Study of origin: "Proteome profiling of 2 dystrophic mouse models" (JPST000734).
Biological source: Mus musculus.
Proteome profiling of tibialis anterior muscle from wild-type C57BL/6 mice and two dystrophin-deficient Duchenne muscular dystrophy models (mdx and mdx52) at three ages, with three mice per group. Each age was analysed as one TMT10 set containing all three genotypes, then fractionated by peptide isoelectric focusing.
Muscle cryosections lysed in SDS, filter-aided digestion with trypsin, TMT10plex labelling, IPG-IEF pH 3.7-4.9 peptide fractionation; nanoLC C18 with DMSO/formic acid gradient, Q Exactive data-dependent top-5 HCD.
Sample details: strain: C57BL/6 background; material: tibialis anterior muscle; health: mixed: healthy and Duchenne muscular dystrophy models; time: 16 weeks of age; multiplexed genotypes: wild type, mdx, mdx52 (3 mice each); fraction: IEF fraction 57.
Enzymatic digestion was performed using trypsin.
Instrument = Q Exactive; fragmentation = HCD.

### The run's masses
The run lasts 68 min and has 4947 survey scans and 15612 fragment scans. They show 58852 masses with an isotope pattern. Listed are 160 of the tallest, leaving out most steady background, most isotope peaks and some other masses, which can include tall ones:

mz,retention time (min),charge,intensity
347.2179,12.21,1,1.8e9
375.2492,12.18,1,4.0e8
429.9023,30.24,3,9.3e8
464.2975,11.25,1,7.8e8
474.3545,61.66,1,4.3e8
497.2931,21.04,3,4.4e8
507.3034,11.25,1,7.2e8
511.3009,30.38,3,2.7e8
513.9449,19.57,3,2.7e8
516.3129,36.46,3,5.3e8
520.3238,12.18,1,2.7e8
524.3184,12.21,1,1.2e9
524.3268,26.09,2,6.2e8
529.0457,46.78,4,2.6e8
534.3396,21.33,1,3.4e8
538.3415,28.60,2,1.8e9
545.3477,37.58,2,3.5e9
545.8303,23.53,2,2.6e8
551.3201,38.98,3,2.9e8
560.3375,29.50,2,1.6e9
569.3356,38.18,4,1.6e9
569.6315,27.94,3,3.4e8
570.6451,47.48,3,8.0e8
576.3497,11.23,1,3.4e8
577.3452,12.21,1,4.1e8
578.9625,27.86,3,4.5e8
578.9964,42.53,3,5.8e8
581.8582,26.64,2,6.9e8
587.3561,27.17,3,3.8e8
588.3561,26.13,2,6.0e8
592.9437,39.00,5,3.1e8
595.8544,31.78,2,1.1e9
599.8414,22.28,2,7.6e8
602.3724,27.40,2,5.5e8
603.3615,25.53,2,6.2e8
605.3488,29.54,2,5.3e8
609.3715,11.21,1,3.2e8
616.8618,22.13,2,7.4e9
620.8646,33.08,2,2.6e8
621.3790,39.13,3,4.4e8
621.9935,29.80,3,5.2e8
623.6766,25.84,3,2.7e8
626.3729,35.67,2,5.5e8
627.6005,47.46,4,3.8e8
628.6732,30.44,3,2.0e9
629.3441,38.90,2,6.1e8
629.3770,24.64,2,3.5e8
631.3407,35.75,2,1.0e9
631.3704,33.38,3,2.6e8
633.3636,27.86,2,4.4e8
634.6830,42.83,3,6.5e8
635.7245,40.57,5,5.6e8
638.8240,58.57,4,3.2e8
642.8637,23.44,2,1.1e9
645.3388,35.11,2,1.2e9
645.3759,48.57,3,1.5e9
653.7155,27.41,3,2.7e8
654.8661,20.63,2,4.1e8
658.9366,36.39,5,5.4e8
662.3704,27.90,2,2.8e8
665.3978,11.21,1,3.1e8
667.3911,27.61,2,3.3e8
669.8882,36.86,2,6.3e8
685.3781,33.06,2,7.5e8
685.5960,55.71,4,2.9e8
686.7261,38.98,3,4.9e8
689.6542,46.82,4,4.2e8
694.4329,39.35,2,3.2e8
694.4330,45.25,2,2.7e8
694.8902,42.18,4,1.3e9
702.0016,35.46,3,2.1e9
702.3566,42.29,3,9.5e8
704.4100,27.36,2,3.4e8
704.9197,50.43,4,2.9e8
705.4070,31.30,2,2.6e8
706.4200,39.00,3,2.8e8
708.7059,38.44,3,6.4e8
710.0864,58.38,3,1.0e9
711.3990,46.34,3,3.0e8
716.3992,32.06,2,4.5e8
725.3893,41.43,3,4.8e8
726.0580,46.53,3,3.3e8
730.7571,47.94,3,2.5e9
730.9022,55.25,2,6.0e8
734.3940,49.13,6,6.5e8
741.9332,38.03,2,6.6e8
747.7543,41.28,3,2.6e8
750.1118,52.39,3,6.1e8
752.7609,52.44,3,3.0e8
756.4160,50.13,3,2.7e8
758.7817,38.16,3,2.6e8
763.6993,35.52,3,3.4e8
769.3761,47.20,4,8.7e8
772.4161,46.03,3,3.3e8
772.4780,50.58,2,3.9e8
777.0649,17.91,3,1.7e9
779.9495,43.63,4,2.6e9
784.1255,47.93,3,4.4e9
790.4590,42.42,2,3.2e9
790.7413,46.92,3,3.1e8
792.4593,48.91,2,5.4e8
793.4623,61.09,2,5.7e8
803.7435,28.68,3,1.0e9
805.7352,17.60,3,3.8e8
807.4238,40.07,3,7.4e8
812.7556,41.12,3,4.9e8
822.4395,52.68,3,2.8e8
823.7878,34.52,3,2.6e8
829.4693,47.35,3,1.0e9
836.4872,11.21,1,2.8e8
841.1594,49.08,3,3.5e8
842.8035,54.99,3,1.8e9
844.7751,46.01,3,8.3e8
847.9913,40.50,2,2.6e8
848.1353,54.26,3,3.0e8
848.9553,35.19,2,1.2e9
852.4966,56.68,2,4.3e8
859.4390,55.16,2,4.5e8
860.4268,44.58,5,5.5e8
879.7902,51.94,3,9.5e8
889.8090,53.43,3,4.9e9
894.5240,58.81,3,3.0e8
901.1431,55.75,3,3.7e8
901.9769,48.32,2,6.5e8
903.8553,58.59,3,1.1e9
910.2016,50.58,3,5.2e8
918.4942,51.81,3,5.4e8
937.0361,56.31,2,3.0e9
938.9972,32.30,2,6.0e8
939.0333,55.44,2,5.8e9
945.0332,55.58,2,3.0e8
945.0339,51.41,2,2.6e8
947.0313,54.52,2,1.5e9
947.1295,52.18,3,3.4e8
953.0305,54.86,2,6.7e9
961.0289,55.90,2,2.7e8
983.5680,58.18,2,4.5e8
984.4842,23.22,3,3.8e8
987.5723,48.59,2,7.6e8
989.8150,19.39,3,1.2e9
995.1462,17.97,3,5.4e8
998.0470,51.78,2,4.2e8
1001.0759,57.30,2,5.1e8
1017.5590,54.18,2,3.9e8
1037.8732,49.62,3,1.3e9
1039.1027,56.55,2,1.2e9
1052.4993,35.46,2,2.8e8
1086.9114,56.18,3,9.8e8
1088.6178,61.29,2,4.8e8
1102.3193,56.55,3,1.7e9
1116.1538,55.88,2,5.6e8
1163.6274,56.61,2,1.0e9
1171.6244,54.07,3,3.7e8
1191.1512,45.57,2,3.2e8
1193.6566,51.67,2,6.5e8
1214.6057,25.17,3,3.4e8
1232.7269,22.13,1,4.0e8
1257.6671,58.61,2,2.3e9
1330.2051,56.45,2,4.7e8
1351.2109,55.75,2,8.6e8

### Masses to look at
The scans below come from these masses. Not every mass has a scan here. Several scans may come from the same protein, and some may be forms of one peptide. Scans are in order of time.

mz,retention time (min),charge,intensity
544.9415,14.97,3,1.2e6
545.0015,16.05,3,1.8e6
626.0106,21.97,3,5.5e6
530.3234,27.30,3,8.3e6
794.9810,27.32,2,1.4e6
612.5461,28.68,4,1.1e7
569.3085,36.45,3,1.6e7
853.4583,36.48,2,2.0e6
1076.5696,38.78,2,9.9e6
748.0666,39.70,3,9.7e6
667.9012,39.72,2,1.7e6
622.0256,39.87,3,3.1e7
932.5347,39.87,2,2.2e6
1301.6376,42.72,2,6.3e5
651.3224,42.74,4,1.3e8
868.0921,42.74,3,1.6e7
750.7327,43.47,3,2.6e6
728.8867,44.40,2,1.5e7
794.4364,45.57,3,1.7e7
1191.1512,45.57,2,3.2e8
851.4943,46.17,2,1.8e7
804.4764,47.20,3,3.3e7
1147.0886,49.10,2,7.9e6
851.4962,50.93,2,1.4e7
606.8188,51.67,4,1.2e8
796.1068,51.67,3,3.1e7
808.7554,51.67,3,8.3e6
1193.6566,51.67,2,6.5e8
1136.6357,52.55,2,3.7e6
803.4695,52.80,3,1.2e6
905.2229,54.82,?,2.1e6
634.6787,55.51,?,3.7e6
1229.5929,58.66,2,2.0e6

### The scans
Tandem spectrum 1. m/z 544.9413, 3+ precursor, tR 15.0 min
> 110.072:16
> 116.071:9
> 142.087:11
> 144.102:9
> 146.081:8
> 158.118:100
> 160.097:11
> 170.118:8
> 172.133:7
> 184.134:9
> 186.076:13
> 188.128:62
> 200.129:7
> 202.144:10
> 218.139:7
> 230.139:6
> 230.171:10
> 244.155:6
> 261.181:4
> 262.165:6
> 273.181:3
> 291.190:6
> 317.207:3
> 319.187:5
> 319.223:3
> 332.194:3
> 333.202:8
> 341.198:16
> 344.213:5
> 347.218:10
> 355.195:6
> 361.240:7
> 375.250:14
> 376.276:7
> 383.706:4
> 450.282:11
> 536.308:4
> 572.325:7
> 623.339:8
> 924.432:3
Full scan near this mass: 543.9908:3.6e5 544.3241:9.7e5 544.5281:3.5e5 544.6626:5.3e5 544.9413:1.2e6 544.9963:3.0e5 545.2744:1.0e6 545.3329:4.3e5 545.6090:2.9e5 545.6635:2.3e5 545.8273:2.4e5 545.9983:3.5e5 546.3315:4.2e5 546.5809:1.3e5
Candidates, best first: {"[TMT6plex]-NK[Succinyl]HGEDSC[Carbamidomethyl]K[TMT6plex]": 0.40, "anything else": 0.60}
From: Titin (Ttn, A2ASS6), if the peptide is right
Assignments:
immonium H 110.072
cleaved tag 230.171
b1 344.213
b3++ 355.195
y1 376.276
b4++ 383.706
y2 536.308
b2 572.325
y3 623.339
y6 924.432

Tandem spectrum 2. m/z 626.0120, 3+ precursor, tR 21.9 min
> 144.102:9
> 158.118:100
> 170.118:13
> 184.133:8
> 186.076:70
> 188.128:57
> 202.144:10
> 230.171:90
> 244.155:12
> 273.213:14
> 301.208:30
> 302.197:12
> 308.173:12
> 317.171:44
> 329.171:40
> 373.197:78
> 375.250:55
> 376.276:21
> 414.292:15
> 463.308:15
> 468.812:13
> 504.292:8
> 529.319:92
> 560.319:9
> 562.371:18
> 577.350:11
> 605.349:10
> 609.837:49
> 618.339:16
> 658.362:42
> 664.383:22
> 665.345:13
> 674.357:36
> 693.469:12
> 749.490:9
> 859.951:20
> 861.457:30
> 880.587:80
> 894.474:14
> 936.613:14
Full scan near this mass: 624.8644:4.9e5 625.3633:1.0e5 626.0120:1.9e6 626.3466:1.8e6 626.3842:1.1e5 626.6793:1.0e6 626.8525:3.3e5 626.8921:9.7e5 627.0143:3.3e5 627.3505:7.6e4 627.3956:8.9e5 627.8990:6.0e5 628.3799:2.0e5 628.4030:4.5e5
Candidates, best first: {"[TMT6plex]-ALDEPARTESNSK[TMT6plex]": 0.99}
From: Muscular LMNA-interacting protein (Mlip, Q5FW52)
Assignments:
cleaved tag 230.171
a1 273.213
b1 301.208
y1 376.276
b2 414.292
y2 463.308
b3 529.319
y3-NH3 560.319
y3 577.350
y9++ 609.837
b4 658.362
y4 664.383
y10++ 674.357
y6 894.474

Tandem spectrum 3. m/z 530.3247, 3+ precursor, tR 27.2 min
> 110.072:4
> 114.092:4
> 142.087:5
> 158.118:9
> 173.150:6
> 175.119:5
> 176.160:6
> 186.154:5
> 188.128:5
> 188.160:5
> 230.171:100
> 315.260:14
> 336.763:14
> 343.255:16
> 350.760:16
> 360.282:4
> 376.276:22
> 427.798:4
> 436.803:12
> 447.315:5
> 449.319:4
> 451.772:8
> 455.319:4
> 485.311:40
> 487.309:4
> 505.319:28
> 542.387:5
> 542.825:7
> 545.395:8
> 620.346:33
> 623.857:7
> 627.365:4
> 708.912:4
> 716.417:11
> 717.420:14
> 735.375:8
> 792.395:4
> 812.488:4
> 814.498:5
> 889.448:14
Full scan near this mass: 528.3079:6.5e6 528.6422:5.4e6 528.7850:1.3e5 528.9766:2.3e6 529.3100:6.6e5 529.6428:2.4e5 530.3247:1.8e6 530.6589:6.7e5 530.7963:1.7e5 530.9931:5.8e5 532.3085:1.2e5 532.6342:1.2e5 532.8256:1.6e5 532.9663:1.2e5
Candidates, best first: {"[TMT6plex]-IK[TMT6plex]PGDDEK[TMT6plex]": 0.99}
From: Titin (Ttn, A2ASS6)
Assignments:
cleaved tag 230.171
a1 315.260
b1 343.255
b2++ 350.760
y1 376.276
b4++ 427.798
K[TMT6plex]P internal 455.319
b5++ 485.311
y2-H2O 487.309
y2 505.319
b6++ 542.825
y3 620.346
y7++ 623.857
K[TMT6plex]PGD internal 627.365
y4 735.375
y5 792.395
y6 889.448

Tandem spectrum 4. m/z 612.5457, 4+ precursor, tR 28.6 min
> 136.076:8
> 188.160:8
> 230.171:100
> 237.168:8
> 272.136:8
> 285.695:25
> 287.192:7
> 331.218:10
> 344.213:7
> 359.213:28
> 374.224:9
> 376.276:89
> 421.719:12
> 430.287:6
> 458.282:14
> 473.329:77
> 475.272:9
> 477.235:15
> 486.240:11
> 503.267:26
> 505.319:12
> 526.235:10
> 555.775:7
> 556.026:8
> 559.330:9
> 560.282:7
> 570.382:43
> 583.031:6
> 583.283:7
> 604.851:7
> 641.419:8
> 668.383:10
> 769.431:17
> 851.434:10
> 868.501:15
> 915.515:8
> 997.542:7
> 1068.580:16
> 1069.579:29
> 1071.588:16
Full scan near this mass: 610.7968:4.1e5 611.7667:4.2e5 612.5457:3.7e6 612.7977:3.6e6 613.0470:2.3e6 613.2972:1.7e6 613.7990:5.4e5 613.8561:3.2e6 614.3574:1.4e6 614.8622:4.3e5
Candidates, best first: {"[TMT6plex]-GSESTGPVTC[Carbamidomethyl]RDEYAPPK[TMT6plex] and a potassium ion in place of a proton (+37.956 Da), position not fixed by the fragments": 0.40, "anything else": 0.60}
From: Titin (Ttn, A2ASS6), if the peptide is right
Assignments:
immonium Y 136.076
cleaved tag 230.171
y2++ 237.168
RD internal 272.136
y3++ 285.695
b1 287.192
b2 374.224
y1 376.276
y2 473.329
a3 475.272
y6-H2O++ 477.235
y6++ 486.240
b3 503.267
y3 570.382
y4 641.419

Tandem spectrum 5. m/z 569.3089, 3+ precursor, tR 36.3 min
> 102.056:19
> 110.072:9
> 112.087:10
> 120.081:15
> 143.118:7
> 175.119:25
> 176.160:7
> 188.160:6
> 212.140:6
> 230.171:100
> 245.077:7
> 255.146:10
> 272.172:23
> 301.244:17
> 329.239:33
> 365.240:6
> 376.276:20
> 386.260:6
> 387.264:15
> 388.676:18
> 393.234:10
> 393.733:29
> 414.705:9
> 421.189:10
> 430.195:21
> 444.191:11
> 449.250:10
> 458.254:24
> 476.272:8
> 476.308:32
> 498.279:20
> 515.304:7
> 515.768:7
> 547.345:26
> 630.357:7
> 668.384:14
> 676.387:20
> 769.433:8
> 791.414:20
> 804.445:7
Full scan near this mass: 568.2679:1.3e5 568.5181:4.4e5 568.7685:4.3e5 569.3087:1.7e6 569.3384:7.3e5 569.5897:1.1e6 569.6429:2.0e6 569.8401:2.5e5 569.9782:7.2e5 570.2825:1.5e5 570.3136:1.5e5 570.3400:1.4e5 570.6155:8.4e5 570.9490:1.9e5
Candidates, best first: {"[TMT6plex]-VFAEN[Deamidated]ETGLSRPR": 0.99}
From: Titin (Ttn, A2ASS6)
Assignments:
immonium E 102.056
immonium R-NH3 112.087
immonium F 120.081
y1 175.119
cleaved tag 230.171
EN[Deamidated] internal 245.077
y2-NH3 255.146
y2 272.172
a1 301.244
b1 329.239
y7++ 393.733
y8-H2O++ 449.250
y8++ 458.254
b2 476.308
y4-NH3 498.279
y4 515.304
y9++ 515.768
b3 547.345
y6-NH3 668.384
b4 676.387
y7-NH3 769.433
b5 791.414

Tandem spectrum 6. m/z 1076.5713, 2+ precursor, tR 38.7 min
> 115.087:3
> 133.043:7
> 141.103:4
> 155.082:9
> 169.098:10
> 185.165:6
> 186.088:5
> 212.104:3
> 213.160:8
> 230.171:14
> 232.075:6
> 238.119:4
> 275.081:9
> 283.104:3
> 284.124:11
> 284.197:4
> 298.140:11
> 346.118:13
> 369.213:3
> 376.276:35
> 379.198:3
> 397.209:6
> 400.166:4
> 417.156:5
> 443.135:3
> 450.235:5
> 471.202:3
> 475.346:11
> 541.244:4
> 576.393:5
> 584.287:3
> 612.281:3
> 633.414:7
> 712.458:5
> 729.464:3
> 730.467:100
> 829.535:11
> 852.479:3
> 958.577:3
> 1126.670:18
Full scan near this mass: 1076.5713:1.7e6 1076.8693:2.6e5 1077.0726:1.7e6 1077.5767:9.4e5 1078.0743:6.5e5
Candidates, best first: {"VLAC[Carbamidomethyl]NAGGPGEPAEVPGTVK[TMT6plex]": 0.99}
From: Titin (Ttn, A2ASS6)
Assignments:
immonium C(cam) 133.043
PA-CO internal 141.103
GP internal 155.082
PA internal 169.098
a2 185.165
NA internal 186.088
GGP internal 212.104
b2 213.160
cleaved tag 230.171
AC[Carbamidomethyl] internal 232.075
C[Carbamidomethyl]N internal 275.081
PGE internal 284.124
b3 284.197
EPA internal 298.140
AC[Carbamidomethyl]N internal 346.118
y1 376.276
PAEV internal 397.209
AC[Carbamidomethyl]NA internal 417.156
y2 475.346
b5-NH3 541.244
y3 576.393
b6-NH3 612.281
y4 633.414
y5-H2O 712.458
y5 730.467
y6 829.535
y7 958.577
y9 1126.670

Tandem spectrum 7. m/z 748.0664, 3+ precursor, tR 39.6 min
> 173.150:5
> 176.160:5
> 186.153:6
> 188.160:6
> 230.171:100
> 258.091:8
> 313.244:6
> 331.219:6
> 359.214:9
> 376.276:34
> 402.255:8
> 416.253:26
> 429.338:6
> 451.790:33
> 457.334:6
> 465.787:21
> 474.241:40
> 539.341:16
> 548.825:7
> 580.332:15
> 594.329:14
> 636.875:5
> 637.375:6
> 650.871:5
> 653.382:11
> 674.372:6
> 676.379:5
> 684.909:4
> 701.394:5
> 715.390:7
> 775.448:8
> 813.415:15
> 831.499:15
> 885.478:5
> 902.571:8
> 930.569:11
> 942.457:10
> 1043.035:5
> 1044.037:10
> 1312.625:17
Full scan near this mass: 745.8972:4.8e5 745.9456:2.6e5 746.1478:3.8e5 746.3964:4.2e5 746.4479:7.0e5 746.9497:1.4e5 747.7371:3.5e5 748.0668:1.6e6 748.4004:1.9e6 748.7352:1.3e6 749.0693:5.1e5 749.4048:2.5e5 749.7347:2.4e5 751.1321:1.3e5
Candidates, best first: {"[TMT6plex]-EN[Deamidated]K[TMT6plex]VPC[Carbamidomethyl]LEC[Carbamidomethyl]NYK[TMT6plex]": 0.99}
From: Titin (Ttn, A2ASS6)
Assignments:
cleaved tag 230.171
PC[Carbamidomethyl] internal 258.091
a1 331.219
b1 359.214
y1 376.276
b3++ 416.253
K[TMT6plex]V-CO internal 429.338
K[TMT6plex]V internal 457.334
b4++ 465.787
b2 474.241
y2 539.341
b6++ 594.329
b7++ 650.871
y3 653.382
b8++ 715.390
y4 813.415
b3 831.499
a4 902.571
b4 930.569
y5 942.457
y8 1312.625

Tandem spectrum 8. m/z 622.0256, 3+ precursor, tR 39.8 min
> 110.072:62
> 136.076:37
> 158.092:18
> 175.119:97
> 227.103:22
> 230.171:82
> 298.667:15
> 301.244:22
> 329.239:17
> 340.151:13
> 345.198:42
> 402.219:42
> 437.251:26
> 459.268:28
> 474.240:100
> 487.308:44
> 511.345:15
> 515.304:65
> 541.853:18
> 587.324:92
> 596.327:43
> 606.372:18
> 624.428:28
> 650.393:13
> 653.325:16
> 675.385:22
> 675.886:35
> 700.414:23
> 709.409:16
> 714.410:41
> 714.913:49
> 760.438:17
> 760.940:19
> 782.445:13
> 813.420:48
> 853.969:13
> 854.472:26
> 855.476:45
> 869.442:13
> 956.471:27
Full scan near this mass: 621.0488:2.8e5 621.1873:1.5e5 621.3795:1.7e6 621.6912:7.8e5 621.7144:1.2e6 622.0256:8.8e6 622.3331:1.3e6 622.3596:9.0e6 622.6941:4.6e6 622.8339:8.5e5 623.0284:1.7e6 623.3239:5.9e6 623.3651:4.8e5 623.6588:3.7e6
Candidates, best first: {"[TMT6plex]-DGLPLK[TMT6plex]ESEYVR": 0.99}
From: Titin (Ttn, A2ASS6)
Assignments:
immonium Y 136.076
y1-NH3 158.092
y1 175.119
cleaved tag 230.171
b1 345.198
b2 402.219
y3 437.251
a3 487.308
b3 515.304
b6++ 541.853
b7++ 606.372
y5 653.325
y9++ 675.385
y9++ isotope 675.886
b9++ 714.410
b9++ isotope 714.913
y11++ 760.438
y11++ isotope 760.940

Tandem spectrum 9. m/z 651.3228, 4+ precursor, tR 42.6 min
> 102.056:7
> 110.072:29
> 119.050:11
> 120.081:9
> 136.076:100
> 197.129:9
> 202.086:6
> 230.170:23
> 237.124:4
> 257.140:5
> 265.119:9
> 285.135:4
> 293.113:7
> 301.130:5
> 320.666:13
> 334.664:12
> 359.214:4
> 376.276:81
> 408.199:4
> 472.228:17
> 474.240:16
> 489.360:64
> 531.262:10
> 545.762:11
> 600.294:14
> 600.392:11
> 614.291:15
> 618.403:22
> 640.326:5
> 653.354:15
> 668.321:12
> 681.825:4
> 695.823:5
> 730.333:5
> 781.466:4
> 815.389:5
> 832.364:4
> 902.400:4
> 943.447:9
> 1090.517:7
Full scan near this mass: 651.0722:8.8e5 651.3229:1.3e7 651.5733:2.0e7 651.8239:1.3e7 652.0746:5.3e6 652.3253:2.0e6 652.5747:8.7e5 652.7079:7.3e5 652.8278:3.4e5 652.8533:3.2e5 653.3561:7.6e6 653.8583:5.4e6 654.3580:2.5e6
Candidates, best first: {"[TMT6plex]-EN[Deamidated]GHFQFHYSADGTYELK[TMT6plex]": 0.98}
From: Titin (Ttn, A2ASS6)
Assignments:
immonium E 102.056
immonium H 110.072
immonium F 120.081
immonium Y 136.076
cleaved tag 230.170
TY-CO internal 237.124
HF-CO internal 257.140
TY internal 265.119
HF internal 285.135
YE internal 293.113
HY internal 301.130
b4++ 334.664
b1 359.214
y1 376.276
b5++ 408.199
b6++ 472.228
b2 474.240
y2 489.360
b3 531.262
b7++ 545.762
y3-H2O 600.392
b8++ 614.291
y3 618.403
a4 640.326
b4 668.321
b9++ 695.823
b10-H2O++ 730.333
y4 781.466
b5 815.389
b12++ 832.364
b14-H2O++ 902.400
b6 943.447
b7 1090.517

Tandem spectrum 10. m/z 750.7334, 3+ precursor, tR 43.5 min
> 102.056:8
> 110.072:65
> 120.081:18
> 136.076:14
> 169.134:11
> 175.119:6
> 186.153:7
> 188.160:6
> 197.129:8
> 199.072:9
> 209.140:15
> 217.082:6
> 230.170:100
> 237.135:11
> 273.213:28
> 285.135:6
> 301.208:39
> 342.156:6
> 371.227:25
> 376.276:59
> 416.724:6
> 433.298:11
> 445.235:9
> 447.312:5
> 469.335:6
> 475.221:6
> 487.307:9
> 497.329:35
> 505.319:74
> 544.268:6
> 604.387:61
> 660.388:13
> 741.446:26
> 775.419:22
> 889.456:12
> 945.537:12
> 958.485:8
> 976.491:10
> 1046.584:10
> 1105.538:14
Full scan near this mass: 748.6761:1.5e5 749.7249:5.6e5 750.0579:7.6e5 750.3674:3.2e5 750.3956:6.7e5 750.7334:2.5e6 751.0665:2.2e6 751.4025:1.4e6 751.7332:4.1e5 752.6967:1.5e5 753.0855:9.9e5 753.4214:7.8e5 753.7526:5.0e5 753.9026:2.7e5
Candidates, best first: {"[TMT6plex]-APVYDGGSEVTGFHVEK[TMT6plex]": 0.99}
From: Titin (Ttn, A2ASS6)
Assignments:
immonium E 102.056
immonium H 110.072
immonium F 120.081
immonium Y 136.076
PV-CO internal 169.134
PV internal 197.129
SE-H2O internal 199.072
HV-CO internal 209.140
SE internal 217.082
cleaved tag 230.170
HV internal 237.135
a1 273.213
FH internal 285.135
b1 301.208
GFH internal 342.156
y4++ 371.227
y1 376.276
a3 469.335
PVYD internal 475.221
y2-H2O 487.307
b3 497.329
y2 505.319
y3 604.387
b4 660.388
y4 741.446
b5 775.419
b7 889.456
y6 945.537
b8-H2O 958.485
b8 976.491
y7 1046.584
b9 1105.538

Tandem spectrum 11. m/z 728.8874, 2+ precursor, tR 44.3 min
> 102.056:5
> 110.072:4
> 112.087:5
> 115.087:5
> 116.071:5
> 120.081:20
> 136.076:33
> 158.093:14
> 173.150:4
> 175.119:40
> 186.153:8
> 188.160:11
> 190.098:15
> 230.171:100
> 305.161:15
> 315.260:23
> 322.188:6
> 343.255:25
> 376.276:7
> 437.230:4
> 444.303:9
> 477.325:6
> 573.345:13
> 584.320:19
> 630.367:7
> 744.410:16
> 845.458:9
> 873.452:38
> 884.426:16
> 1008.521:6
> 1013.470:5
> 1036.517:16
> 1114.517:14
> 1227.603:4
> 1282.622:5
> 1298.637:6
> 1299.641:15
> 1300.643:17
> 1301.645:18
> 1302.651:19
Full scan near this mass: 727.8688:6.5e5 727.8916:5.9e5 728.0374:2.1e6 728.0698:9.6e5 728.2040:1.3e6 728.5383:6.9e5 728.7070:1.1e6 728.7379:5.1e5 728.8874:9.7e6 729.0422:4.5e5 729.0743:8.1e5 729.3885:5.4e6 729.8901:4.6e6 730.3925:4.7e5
Candidates, best first: {"[TMT6plex]-LTEGNEYVFR": 0.99}
From: Titin (Ttn, A2ASS6)
Assignments:
immonium E 102.056
immonium R-NH3 112.087
immonium F 120.081
immonium Y 136.076
y1-NH3 158.093
y1 175.119
cleaved tag 230.171
y2-NH3 305.161
a1 315.260
y2 322.188
b1 343.255
b2 444.303
b3 573.345
y4 584.320
b4 630.367
b5 744.410
a6 845.458
b6 873.452
y7 884.426
a7 1008.521
y8 1013.470
b7 1036.517
y9 1114.517

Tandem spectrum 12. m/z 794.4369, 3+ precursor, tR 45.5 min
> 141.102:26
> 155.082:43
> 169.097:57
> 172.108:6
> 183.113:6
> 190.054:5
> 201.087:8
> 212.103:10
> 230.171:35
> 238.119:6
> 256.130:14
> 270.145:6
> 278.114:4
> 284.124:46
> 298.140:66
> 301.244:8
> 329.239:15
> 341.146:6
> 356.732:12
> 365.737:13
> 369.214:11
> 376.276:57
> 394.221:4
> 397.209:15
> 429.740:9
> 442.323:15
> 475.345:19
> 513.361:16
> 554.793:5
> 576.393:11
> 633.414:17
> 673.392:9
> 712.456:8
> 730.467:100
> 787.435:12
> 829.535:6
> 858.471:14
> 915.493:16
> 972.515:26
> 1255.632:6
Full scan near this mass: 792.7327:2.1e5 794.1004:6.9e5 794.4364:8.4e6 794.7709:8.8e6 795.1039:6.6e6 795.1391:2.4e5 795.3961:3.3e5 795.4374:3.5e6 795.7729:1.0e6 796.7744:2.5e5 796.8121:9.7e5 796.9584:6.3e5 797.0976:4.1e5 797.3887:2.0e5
Compared with scan 6, this peptide measures about 229.16 Da heavier. The peaks in common include that scan's y1, y2, y3, y4, y5 and y6. Moved by the same mass: scan 6's b2 to 442.323, b3 to 513.361.
Candidates, best first: {"[TMT6plex]-VLAC[Carbamidomethyl]NAGGPGEPAEVPGTVK[TMT6plex]": 0.99}
From: Titin (Ttn, A2ASS6)
Assignments:
PA-CO internal 141.102
GP internal 155.082
PA internal 169.097
AE internal 201.087
GGP internal 212.103
cleaved tag 230.171
PGT-H2O internal 238.119
PGT internal 256.130
PGE internal 284.124
EPA internal 298.140
a1 301.244
b1 329.239
GPGE internal 341.146
y5-H2O++ 356.732
y5++ 365.737
y1 376.276
PAEV internal 397.209
b2 442.323
y2 475.345
b3 513.361
y3 576.393
y4 633.414
b4 673.392
y5-H2O 712.456
y5 730.467
b5 787.435
y6 829.535
b6 858.471
b7 915.493
b8 972.515
b11 1255.632

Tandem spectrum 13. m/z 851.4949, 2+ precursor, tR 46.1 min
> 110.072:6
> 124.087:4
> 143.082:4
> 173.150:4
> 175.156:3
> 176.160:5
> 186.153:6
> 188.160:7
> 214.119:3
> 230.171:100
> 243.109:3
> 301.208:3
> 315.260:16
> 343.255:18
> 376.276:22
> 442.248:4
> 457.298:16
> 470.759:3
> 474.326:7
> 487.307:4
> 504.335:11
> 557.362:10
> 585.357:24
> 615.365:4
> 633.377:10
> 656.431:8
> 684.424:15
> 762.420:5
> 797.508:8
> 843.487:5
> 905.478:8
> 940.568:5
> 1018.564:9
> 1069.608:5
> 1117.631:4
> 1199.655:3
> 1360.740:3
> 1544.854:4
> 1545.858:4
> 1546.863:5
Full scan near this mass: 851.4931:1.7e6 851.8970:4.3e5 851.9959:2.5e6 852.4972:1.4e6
Candidates, best first: {"[TMT6plex]-LNQVLE[Methyl]EEQK[TMT6plex]": 0.90}
From: Ubiquinone biosynthesis protein COQ9, mitochondrial (Coq9, Q8K1Z0)
Assignments:
cleaved tag 230.171
NQ internal 243.109
a1 315.260
b1 343.255
y1 376.276
b2 457.298
y2-NH3 487.307
y2 504.335
a3 557.362
b3 585.357
y3-H2O 615.365
y3 633.377
a4 656.431
b4 684.424
y4 762.420
b5 797.508
y5 905.478
b6 940.568
y6 1018.564
b7 1069.608
y7 1117.631

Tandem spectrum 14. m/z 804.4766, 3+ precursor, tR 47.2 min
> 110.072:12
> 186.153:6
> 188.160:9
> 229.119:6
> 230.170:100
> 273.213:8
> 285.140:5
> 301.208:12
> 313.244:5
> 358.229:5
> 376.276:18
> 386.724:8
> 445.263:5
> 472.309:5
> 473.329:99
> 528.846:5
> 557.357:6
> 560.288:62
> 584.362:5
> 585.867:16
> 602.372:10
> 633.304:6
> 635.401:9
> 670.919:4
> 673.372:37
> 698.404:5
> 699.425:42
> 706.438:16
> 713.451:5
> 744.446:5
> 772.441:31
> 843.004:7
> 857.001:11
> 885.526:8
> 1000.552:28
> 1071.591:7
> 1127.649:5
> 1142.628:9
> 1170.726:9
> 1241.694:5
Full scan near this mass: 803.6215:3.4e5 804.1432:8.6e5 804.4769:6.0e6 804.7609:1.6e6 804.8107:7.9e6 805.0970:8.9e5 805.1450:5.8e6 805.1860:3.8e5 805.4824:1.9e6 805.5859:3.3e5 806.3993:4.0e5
Candidates, best first: {"[TMT6plex]-AGSDLVLDAAVGGK[TMT6plex]PEPK[TMT6plex]": 0.99}
From: Titin (Ttn, A2ASS6)
Assignments:
DL internal 229.119
cleaved tag 230.170
a1 273.213
b1 301.208
b2 358.229
y1 376.276
b3 445.263
GGK[TMT6plex] internal 472.309
y2 473.329
y5++ 528.846
y6++ 557.357
b4 560.288
y3-H2O 584.362
y7++ 585.867
y3 602.372
y8++ 635.401
y9++ 670.919
b5 673.372
y4 699.425
y10++ 706.438
a6 744.446
b6 772.441
b14++ 857.001
b7 885.526
b8 1000.552
b9 1071.591
b10 1142.628
y7 1170.726
b11 1241.694

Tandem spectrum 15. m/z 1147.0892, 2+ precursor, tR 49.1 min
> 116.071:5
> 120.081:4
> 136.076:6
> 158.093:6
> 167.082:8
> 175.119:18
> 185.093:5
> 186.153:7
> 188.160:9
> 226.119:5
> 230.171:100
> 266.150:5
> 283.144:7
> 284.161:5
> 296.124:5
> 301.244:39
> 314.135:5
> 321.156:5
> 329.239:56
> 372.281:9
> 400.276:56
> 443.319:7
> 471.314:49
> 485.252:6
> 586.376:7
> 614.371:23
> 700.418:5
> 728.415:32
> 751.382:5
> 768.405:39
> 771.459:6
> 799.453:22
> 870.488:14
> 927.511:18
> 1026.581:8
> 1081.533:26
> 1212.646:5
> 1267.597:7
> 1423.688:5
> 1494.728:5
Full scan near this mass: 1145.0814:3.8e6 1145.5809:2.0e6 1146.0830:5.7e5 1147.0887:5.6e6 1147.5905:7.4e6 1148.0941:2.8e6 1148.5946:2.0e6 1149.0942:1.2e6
Candidates, best first: {"[TMT6plex]-VAAE[Methyl]NAAGVGEPSEPSVFYR": 0.90}
From: Titin (Ttn, A2ASS6)
Assignments:
immonium F 120.081
immonium Y 136.076
y1-NH3 158.093
PS-H2O internal 167.082
y1 175.119
PS internal 185.093
cleaved tag 230.171
PSV-H2O internal 266.150
PSV internal 284.161
EPS-H2O internal 296.124
a1 301.244
EPS internal 314.135
y2-NH3 321.156
b1 329.239
a2 372.281
b2 400.276
a3 443.319
b3 471.314
y3 485.252
a4 586.376
b4 614.371
a5 700.418
b5 728.415
y6-NH3 751.382
y6 768.405
a6 771.459
b6 799.453
b7 870.488
b8 927.511
b9 1026.581
y9 1081.533
b11 1212.646
y11 1267.597
y13 1423.688
y14 1494.728

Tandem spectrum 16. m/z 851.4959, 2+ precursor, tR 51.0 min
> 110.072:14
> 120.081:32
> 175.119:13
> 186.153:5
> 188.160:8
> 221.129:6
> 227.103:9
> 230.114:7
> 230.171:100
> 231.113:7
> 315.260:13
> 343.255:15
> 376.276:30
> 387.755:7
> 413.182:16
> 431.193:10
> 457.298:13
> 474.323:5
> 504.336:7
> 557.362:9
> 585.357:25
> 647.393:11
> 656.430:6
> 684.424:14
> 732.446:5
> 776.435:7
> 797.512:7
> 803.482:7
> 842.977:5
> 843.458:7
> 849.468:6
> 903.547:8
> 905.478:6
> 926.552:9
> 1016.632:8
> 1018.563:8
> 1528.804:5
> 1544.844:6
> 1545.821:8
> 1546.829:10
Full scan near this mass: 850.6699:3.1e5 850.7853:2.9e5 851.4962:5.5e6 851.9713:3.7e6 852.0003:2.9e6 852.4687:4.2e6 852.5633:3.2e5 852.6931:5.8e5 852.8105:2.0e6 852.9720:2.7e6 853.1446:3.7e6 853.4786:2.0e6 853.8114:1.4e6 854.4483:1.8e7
Same precursor as scan 13, but 5 min later. A modification may sit on another residue here, which would move the fragments between the two sites. Shared peaks include that scan's b2, b3, b4, b5, y1, y2, y5 and y6.
Candidates, best first: {"[TMT6plex]-LNQVLEEE[Methyl]QK[TMT6plex]": 0.85, "anything else": 0.15}
From: Ubiquinone biosynthesis protein COQ9, mitochondrial (Coq9, Q8K1Z0)
Assignments:
cleaved tag 230.171
a1 315.260
b1 343.255
y1 376.276
b2 457.298
y2 504.336
a3 557.362
b3 585.357
y3 647.393
a4 656.430
b4 684.424
y4 776.435
b5 797.512
precursor-NH3++ 842.977
y5 905.478
b6 926.552
y6 1018.563

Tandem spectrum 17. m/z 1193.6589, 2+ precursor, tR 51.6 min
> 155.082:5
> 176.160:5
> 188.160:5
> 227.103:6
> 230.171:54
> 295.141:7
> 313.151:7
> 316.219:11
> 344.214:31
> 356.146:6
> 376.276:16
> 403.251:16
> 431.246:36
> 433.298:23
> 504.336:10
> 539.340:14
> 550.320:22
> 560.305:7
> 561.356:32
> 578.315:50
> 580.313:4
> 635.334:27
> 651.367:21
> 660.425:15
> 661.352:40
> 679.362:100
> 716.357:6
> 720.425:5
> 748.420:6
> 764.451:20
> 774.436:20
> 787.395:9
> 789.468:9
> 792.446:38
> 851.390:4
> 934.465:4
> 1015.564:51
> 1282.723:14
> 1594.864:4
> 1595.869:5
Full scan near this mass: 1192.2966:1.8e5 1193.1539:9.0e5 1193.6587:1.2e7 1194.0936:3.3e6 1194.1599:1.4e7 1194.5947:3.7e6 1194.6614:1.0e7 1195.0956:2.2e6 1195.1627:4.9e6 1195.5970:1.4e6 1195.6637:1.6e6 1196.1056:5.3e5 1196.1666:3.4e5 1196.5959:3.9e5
Candidates, best first: {"[TMT6plex]-NSFTIPSQPGIPEEVGAGK[TMT6plex]": 0.99}
From: Titin (Ttn, A2ASS6)
Assignments:
PG internal 155.082
PE internal 227.103
cleaved tag 230.171
PSQ-H2O internal 295.141
PSQ internal 313.151
a1 316.219
b1 344.214
PEE internal 356.146
y1 376.276
a2 403.251
b2 431.246
y2 433.298
y3 504.336
a3 550.320
b3-H2O 560.305
y4 561.356
b3 578.315
PSQPGI internal 580.313
a4 651.367
y5 660.425
b4-H2O 661.352
b4 679.362
a5 764.451
b5-H2O 774.436
y6 789.468
b5 792.446
y8 1015.564
y11 1282.723
y14 1594.864
y14 isotope 1595.869

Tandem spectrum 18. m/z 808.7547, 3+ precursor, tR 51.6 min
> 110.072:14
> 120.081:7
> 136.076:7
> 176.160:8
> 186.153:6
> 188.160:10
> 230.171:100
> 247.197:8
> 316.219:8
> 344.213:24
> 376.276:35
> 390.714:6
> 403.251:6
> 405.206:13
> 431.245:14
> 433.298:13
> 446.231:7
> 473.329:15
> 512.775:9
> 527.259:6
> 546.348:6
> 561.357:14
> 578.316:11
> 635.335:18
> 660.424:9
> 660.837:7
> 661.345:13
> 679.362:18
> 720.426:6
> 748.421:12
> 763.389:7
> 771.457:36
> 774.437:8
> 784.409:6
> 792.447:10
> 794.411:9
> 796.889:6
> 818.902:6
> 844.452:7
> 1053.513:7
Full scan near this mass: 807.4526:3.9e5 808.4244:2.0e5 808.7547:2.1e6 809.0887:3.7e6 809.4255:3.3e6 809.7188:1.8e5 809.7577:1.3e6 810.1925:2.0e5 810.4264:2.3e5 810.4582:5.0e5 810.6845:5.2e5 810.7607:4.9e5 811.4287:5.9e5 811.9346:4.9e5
Compared with scan 17, this peptide measures about 37.94 Da heavier. Shared peaks include that scan's b2, b3, b4, b5, y1, y2, y4 and y5. Shifted by that mass: that scan's y8 to 1053.513.
Candidates, best first: {"[TMT6plex]-NSFTIPSQPGIPEEVGAGK[TMT6plex] with a calcium ion in place of two protons (+37.947 Da) (unlocalised)": 0.90}
From: Titin (Ttn, A2ASS6)
Assignments:
immonium F 120.081
cleaved tag 230.171
a1 316.219
b1 344.213
y1 376.276
a2 403.251
b2 431.245
y2 433.298
y8++ 527.259
y4 561.357
b3 578.316
y5 660.424
y11++ 660.837
b4-H2O 661.345
b4 679.362
y6-H2O 771.457
b5-H2O 774.437
b5 792.447
y8 1053.513

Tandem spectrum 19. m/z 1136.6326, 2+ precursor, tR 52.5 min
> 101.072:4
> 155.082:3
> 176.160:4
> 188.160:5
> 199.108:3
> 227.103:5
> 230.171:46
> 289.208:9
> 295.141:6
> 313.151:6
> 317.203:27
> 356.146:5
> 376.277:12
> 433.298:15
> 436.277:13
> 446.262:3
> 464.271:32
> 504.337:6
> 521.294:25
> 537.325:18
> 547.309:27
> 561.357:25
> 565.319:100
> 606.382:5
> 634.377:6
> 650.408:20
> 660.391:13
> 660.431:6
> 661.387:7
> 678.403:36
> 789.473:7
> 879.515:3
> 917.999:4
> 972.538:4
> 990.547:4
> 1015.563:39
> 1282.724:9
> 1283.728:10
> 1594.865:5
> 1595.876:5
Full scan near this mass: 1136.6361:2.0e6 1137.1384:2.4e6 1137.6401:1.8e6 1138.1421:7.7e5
Against scan 17, this peptide measures about 114.05 Da lighter. Recurring here: scan 17's y2, y3, y4, y5, y6, y8, y11 and y14. Moved by the same mass: that scan's b3 to 464.271 (b2 here), b4 to 565.319 (b3 here), b5 to 678.403 (b4 here).
Candidates, best first: {"[TMT6plex]-SFTIPSQPGIPEEVGAGK[TMT6plex]": 0.99}
From: Titin (Ttn, A2ASS6)
Assignments:
immonium Q 101.072
PG internal 155.082
PE-CO internal 199.108
PE internal 227.103
cleaved tag 230.171
a1 289.208
PSQ-H2O internal 295.141
PSQ internal 313.151
b1 317.203
PEE internal 356.146
y1 376.277
y2 433.298
a2 436.277
b2-H2O 446.262
b2 464.271
y3 504.337
a3 537.325
b3-H2O 547.309
y4 561.357
b3 565.319
a4 650.408
b4-H2O 660.391
y5 660.431
b4 678.403
y6 789.473
b7-H2O 972.538
b7 990.547
y8 1015.563
y11 1282.724
y11 isotope 1283.728
y14 1594.865
y14 isotope 1595.876

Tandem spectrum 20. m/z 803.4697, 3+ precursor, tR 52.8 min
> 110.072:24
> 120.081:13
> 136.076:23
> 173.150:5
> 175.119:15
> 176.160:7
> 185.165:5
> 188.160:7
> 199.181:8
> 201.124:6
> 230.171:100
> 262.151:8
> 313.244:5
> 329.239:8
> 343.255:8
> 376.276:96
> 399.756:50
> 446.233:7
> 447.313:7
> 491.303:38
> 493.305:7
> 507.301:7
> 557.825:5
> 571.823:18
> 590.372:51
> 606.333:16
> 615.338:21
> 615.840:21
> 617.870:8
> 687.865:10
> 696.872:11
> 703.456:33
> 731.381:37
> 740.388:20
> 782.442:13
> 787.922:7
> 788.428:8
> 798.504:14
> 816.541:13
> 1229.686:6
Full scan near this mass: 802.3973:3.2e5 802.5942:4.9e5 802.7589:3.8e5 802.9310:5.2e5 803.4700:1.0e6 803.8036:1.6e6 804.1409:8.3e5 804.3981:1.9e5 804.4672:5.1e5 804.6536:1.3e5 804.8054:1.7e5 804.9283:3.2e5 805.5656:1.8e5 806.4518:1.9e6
Candidates, best first: {"[TMT6plex]-RAIIDNTESYSLLIVDK[TMT6plex]": 0.99}
From: Titin (Ttn, A2ASS6)
Assignments:
immonium Y 136.076
SL internal 201.124
cleaved tag 230.171
y1 376.276
b5++ 399.756
y2 491.303
b7++ 507.301
b8++ 571.823
y3 590.372
b9-H2O++ 606.333
b9++ 615.338
b9++ isotope 615.840
b10-H2O++ 687.865
b10++ 696.872
y4 703.456
b11-H2O++ 731.381
b11++ 740.388
b12-H2O++ 787.922
b12-H2O++ isotope 788.428
b5 798.504
y5 816.541

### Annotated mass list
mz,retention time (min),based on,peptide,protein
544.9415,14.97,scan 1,[TMT6plex]-NK[Succinyl]HGEDSC[Carbamidomethyl]K[TMT6plex] (only a guess),"Ttn, if the peptide is right"
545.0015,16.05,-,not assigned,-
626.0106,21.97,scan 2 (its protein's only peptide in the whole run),[TMT6plex]-ALDEPARTESNSK[TMT6plex],Mlip (rests on one peptide)
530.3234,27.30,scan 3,[TMT6plex]-IK[TMT6plex]PGDDEK[TMT6plex],Ttn
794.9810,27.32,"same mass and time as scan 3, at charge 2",[TMT6plex]-IK[TMT6plex]PGDDEK[TMT6plex],Ttn
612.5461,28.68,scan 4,[TMT6plex]-GSESTGPVTC[Carbamidomethyl]RDEYAPPK[TMT6plex] with a potassium ion in place of a proton (+37.956 Da) (unlocalised) (only a guess),"Ttn, if the peptide is right"
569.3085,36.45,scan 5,[TMT6plex]-VFAEN[Deamidated]ETGLSRPR,Ttn
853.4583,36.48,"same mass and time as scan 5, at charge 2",[TMT6plex]-VFAEN[Deamidated]ETGLSRPR,Ttn
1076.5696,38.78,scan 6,VLAC[Carbamidomethyl]NAGGPGEPAEVPGTVK[TMT6plex],Ttn
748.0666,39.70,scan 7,[TMT6plex]-EN[Deamidated]K[TMT6plex]VPC[Carbamidomethyl]LEC[Carbamidomethyl]NYK[TMT6plex],Ttn
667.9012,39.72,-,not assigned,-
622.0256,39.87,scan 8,[TMT6plex]-DGLPLK[TMT6plex]ESEYVR,Ttn
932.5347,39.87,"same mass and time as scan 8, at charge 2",[TMT6plex]-DGLPLK[TMT6plex]ESEYVR,Ttn
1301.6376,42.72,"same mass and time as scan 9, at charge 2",[TMT6plex]-EN[Deamidated]GHFQFHYSADGTYELK[TMT6plex],Ttn
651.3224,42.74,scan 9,[TMT6plex]-EN[Deamidated]GHFQFHYSADGTYELK[TMT6plex],Ttn
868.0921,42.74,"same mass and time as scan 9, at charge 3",[TMT6plex]-EN[Deamidated]GHFQFHYSADGTYELK[TMT6plex],Ttn
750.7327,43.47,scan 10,[TMT6plex]-APVYDGGSEVTGFHVEK[TMT6plex],Ttn
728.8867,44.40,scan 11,[TMT6plex]-LTEGNEYVFR,Ttn
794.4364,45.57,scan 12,[TMT6plex]-VLAC[Carbamidomethyl]NAGGPGEPAEVPGTVK[TMT6plex],Ttn
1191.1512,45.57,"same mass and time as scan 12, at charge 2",[TMT6plex]-VLAC[Carbamidomethyl]NAGGPGEPAEVPGTVK[TMT6plex],Ttn
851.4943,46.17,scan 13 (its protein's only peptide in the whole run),[TMT6plex]-LNQVLE[Methyl]EEQK[TMT6plex],Coq9 (rests on one peptide)
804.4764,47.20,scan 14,[TMT6plex]-AGSDLVLDAAVGGK[TMT6plex]PEPK[TMT6plex],Ttn
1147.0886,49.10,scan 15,[TMT6plex]-VAAE[Methyl]NAAGVGEPSEPSVFYR,Ttn
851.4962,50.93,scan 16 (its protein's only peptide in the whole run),[TMT6plex]-LNQVLEEE[Methyl]QK[TMT6plex],Coq9 (rests on one peptide)
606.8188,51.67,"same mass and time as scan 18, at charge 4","[TMT6plex]-NSFTIPSQPGIPEEVGAGK[TMT6plex], carrying a calcium ion in place of two protons (+37.947 Da) at an undetermined site",Ttn
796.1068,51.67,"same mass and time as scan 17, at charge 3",[TMT6plex]-NSFTIPSQPGIPEEVGAGK[TMT6plex],Ttn
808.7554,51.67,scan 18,"[TMT6plex]-NSFTIPSQPGIPEEVGAGK[TMT6plex] and a calcium ion in place of two protons (+37.947 Da), position not fixed by the fragments",Ttn
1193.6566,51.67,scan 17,[TMT6plex]-NSFTIPSQPGIPEEVGAGK[TMT6plex],Ttn
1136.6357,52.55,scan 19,[TMT6plex]-SFTIPSQPGIPEEVGAGK[TMT6plex],Ttn
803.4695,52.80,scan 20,[TMT6plex]-RAIIDNTESYSLLIVDK[TMT6plex],Ttn
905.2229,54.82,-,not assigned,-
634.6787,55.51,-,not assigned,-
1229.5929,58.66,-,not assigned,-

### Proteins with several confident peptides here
- Scans 3, 5, 6, 7, 8, 9, 10, 11, 12, 14, 15, 17, 18, 19 and 20: 13 peptides of Titin (Ttn, A2ASS6). These scans cover residues 26765-26784, 29389-29400, 29568-29584, 30679-30690, 30850-30867, 31024-31042, 31279-31295, 31685-31694, 31896-31915, 32294-32306, 33518-33525 and 34549-34566 of its 35213 residues. Scans 1 and 4 may belong here too.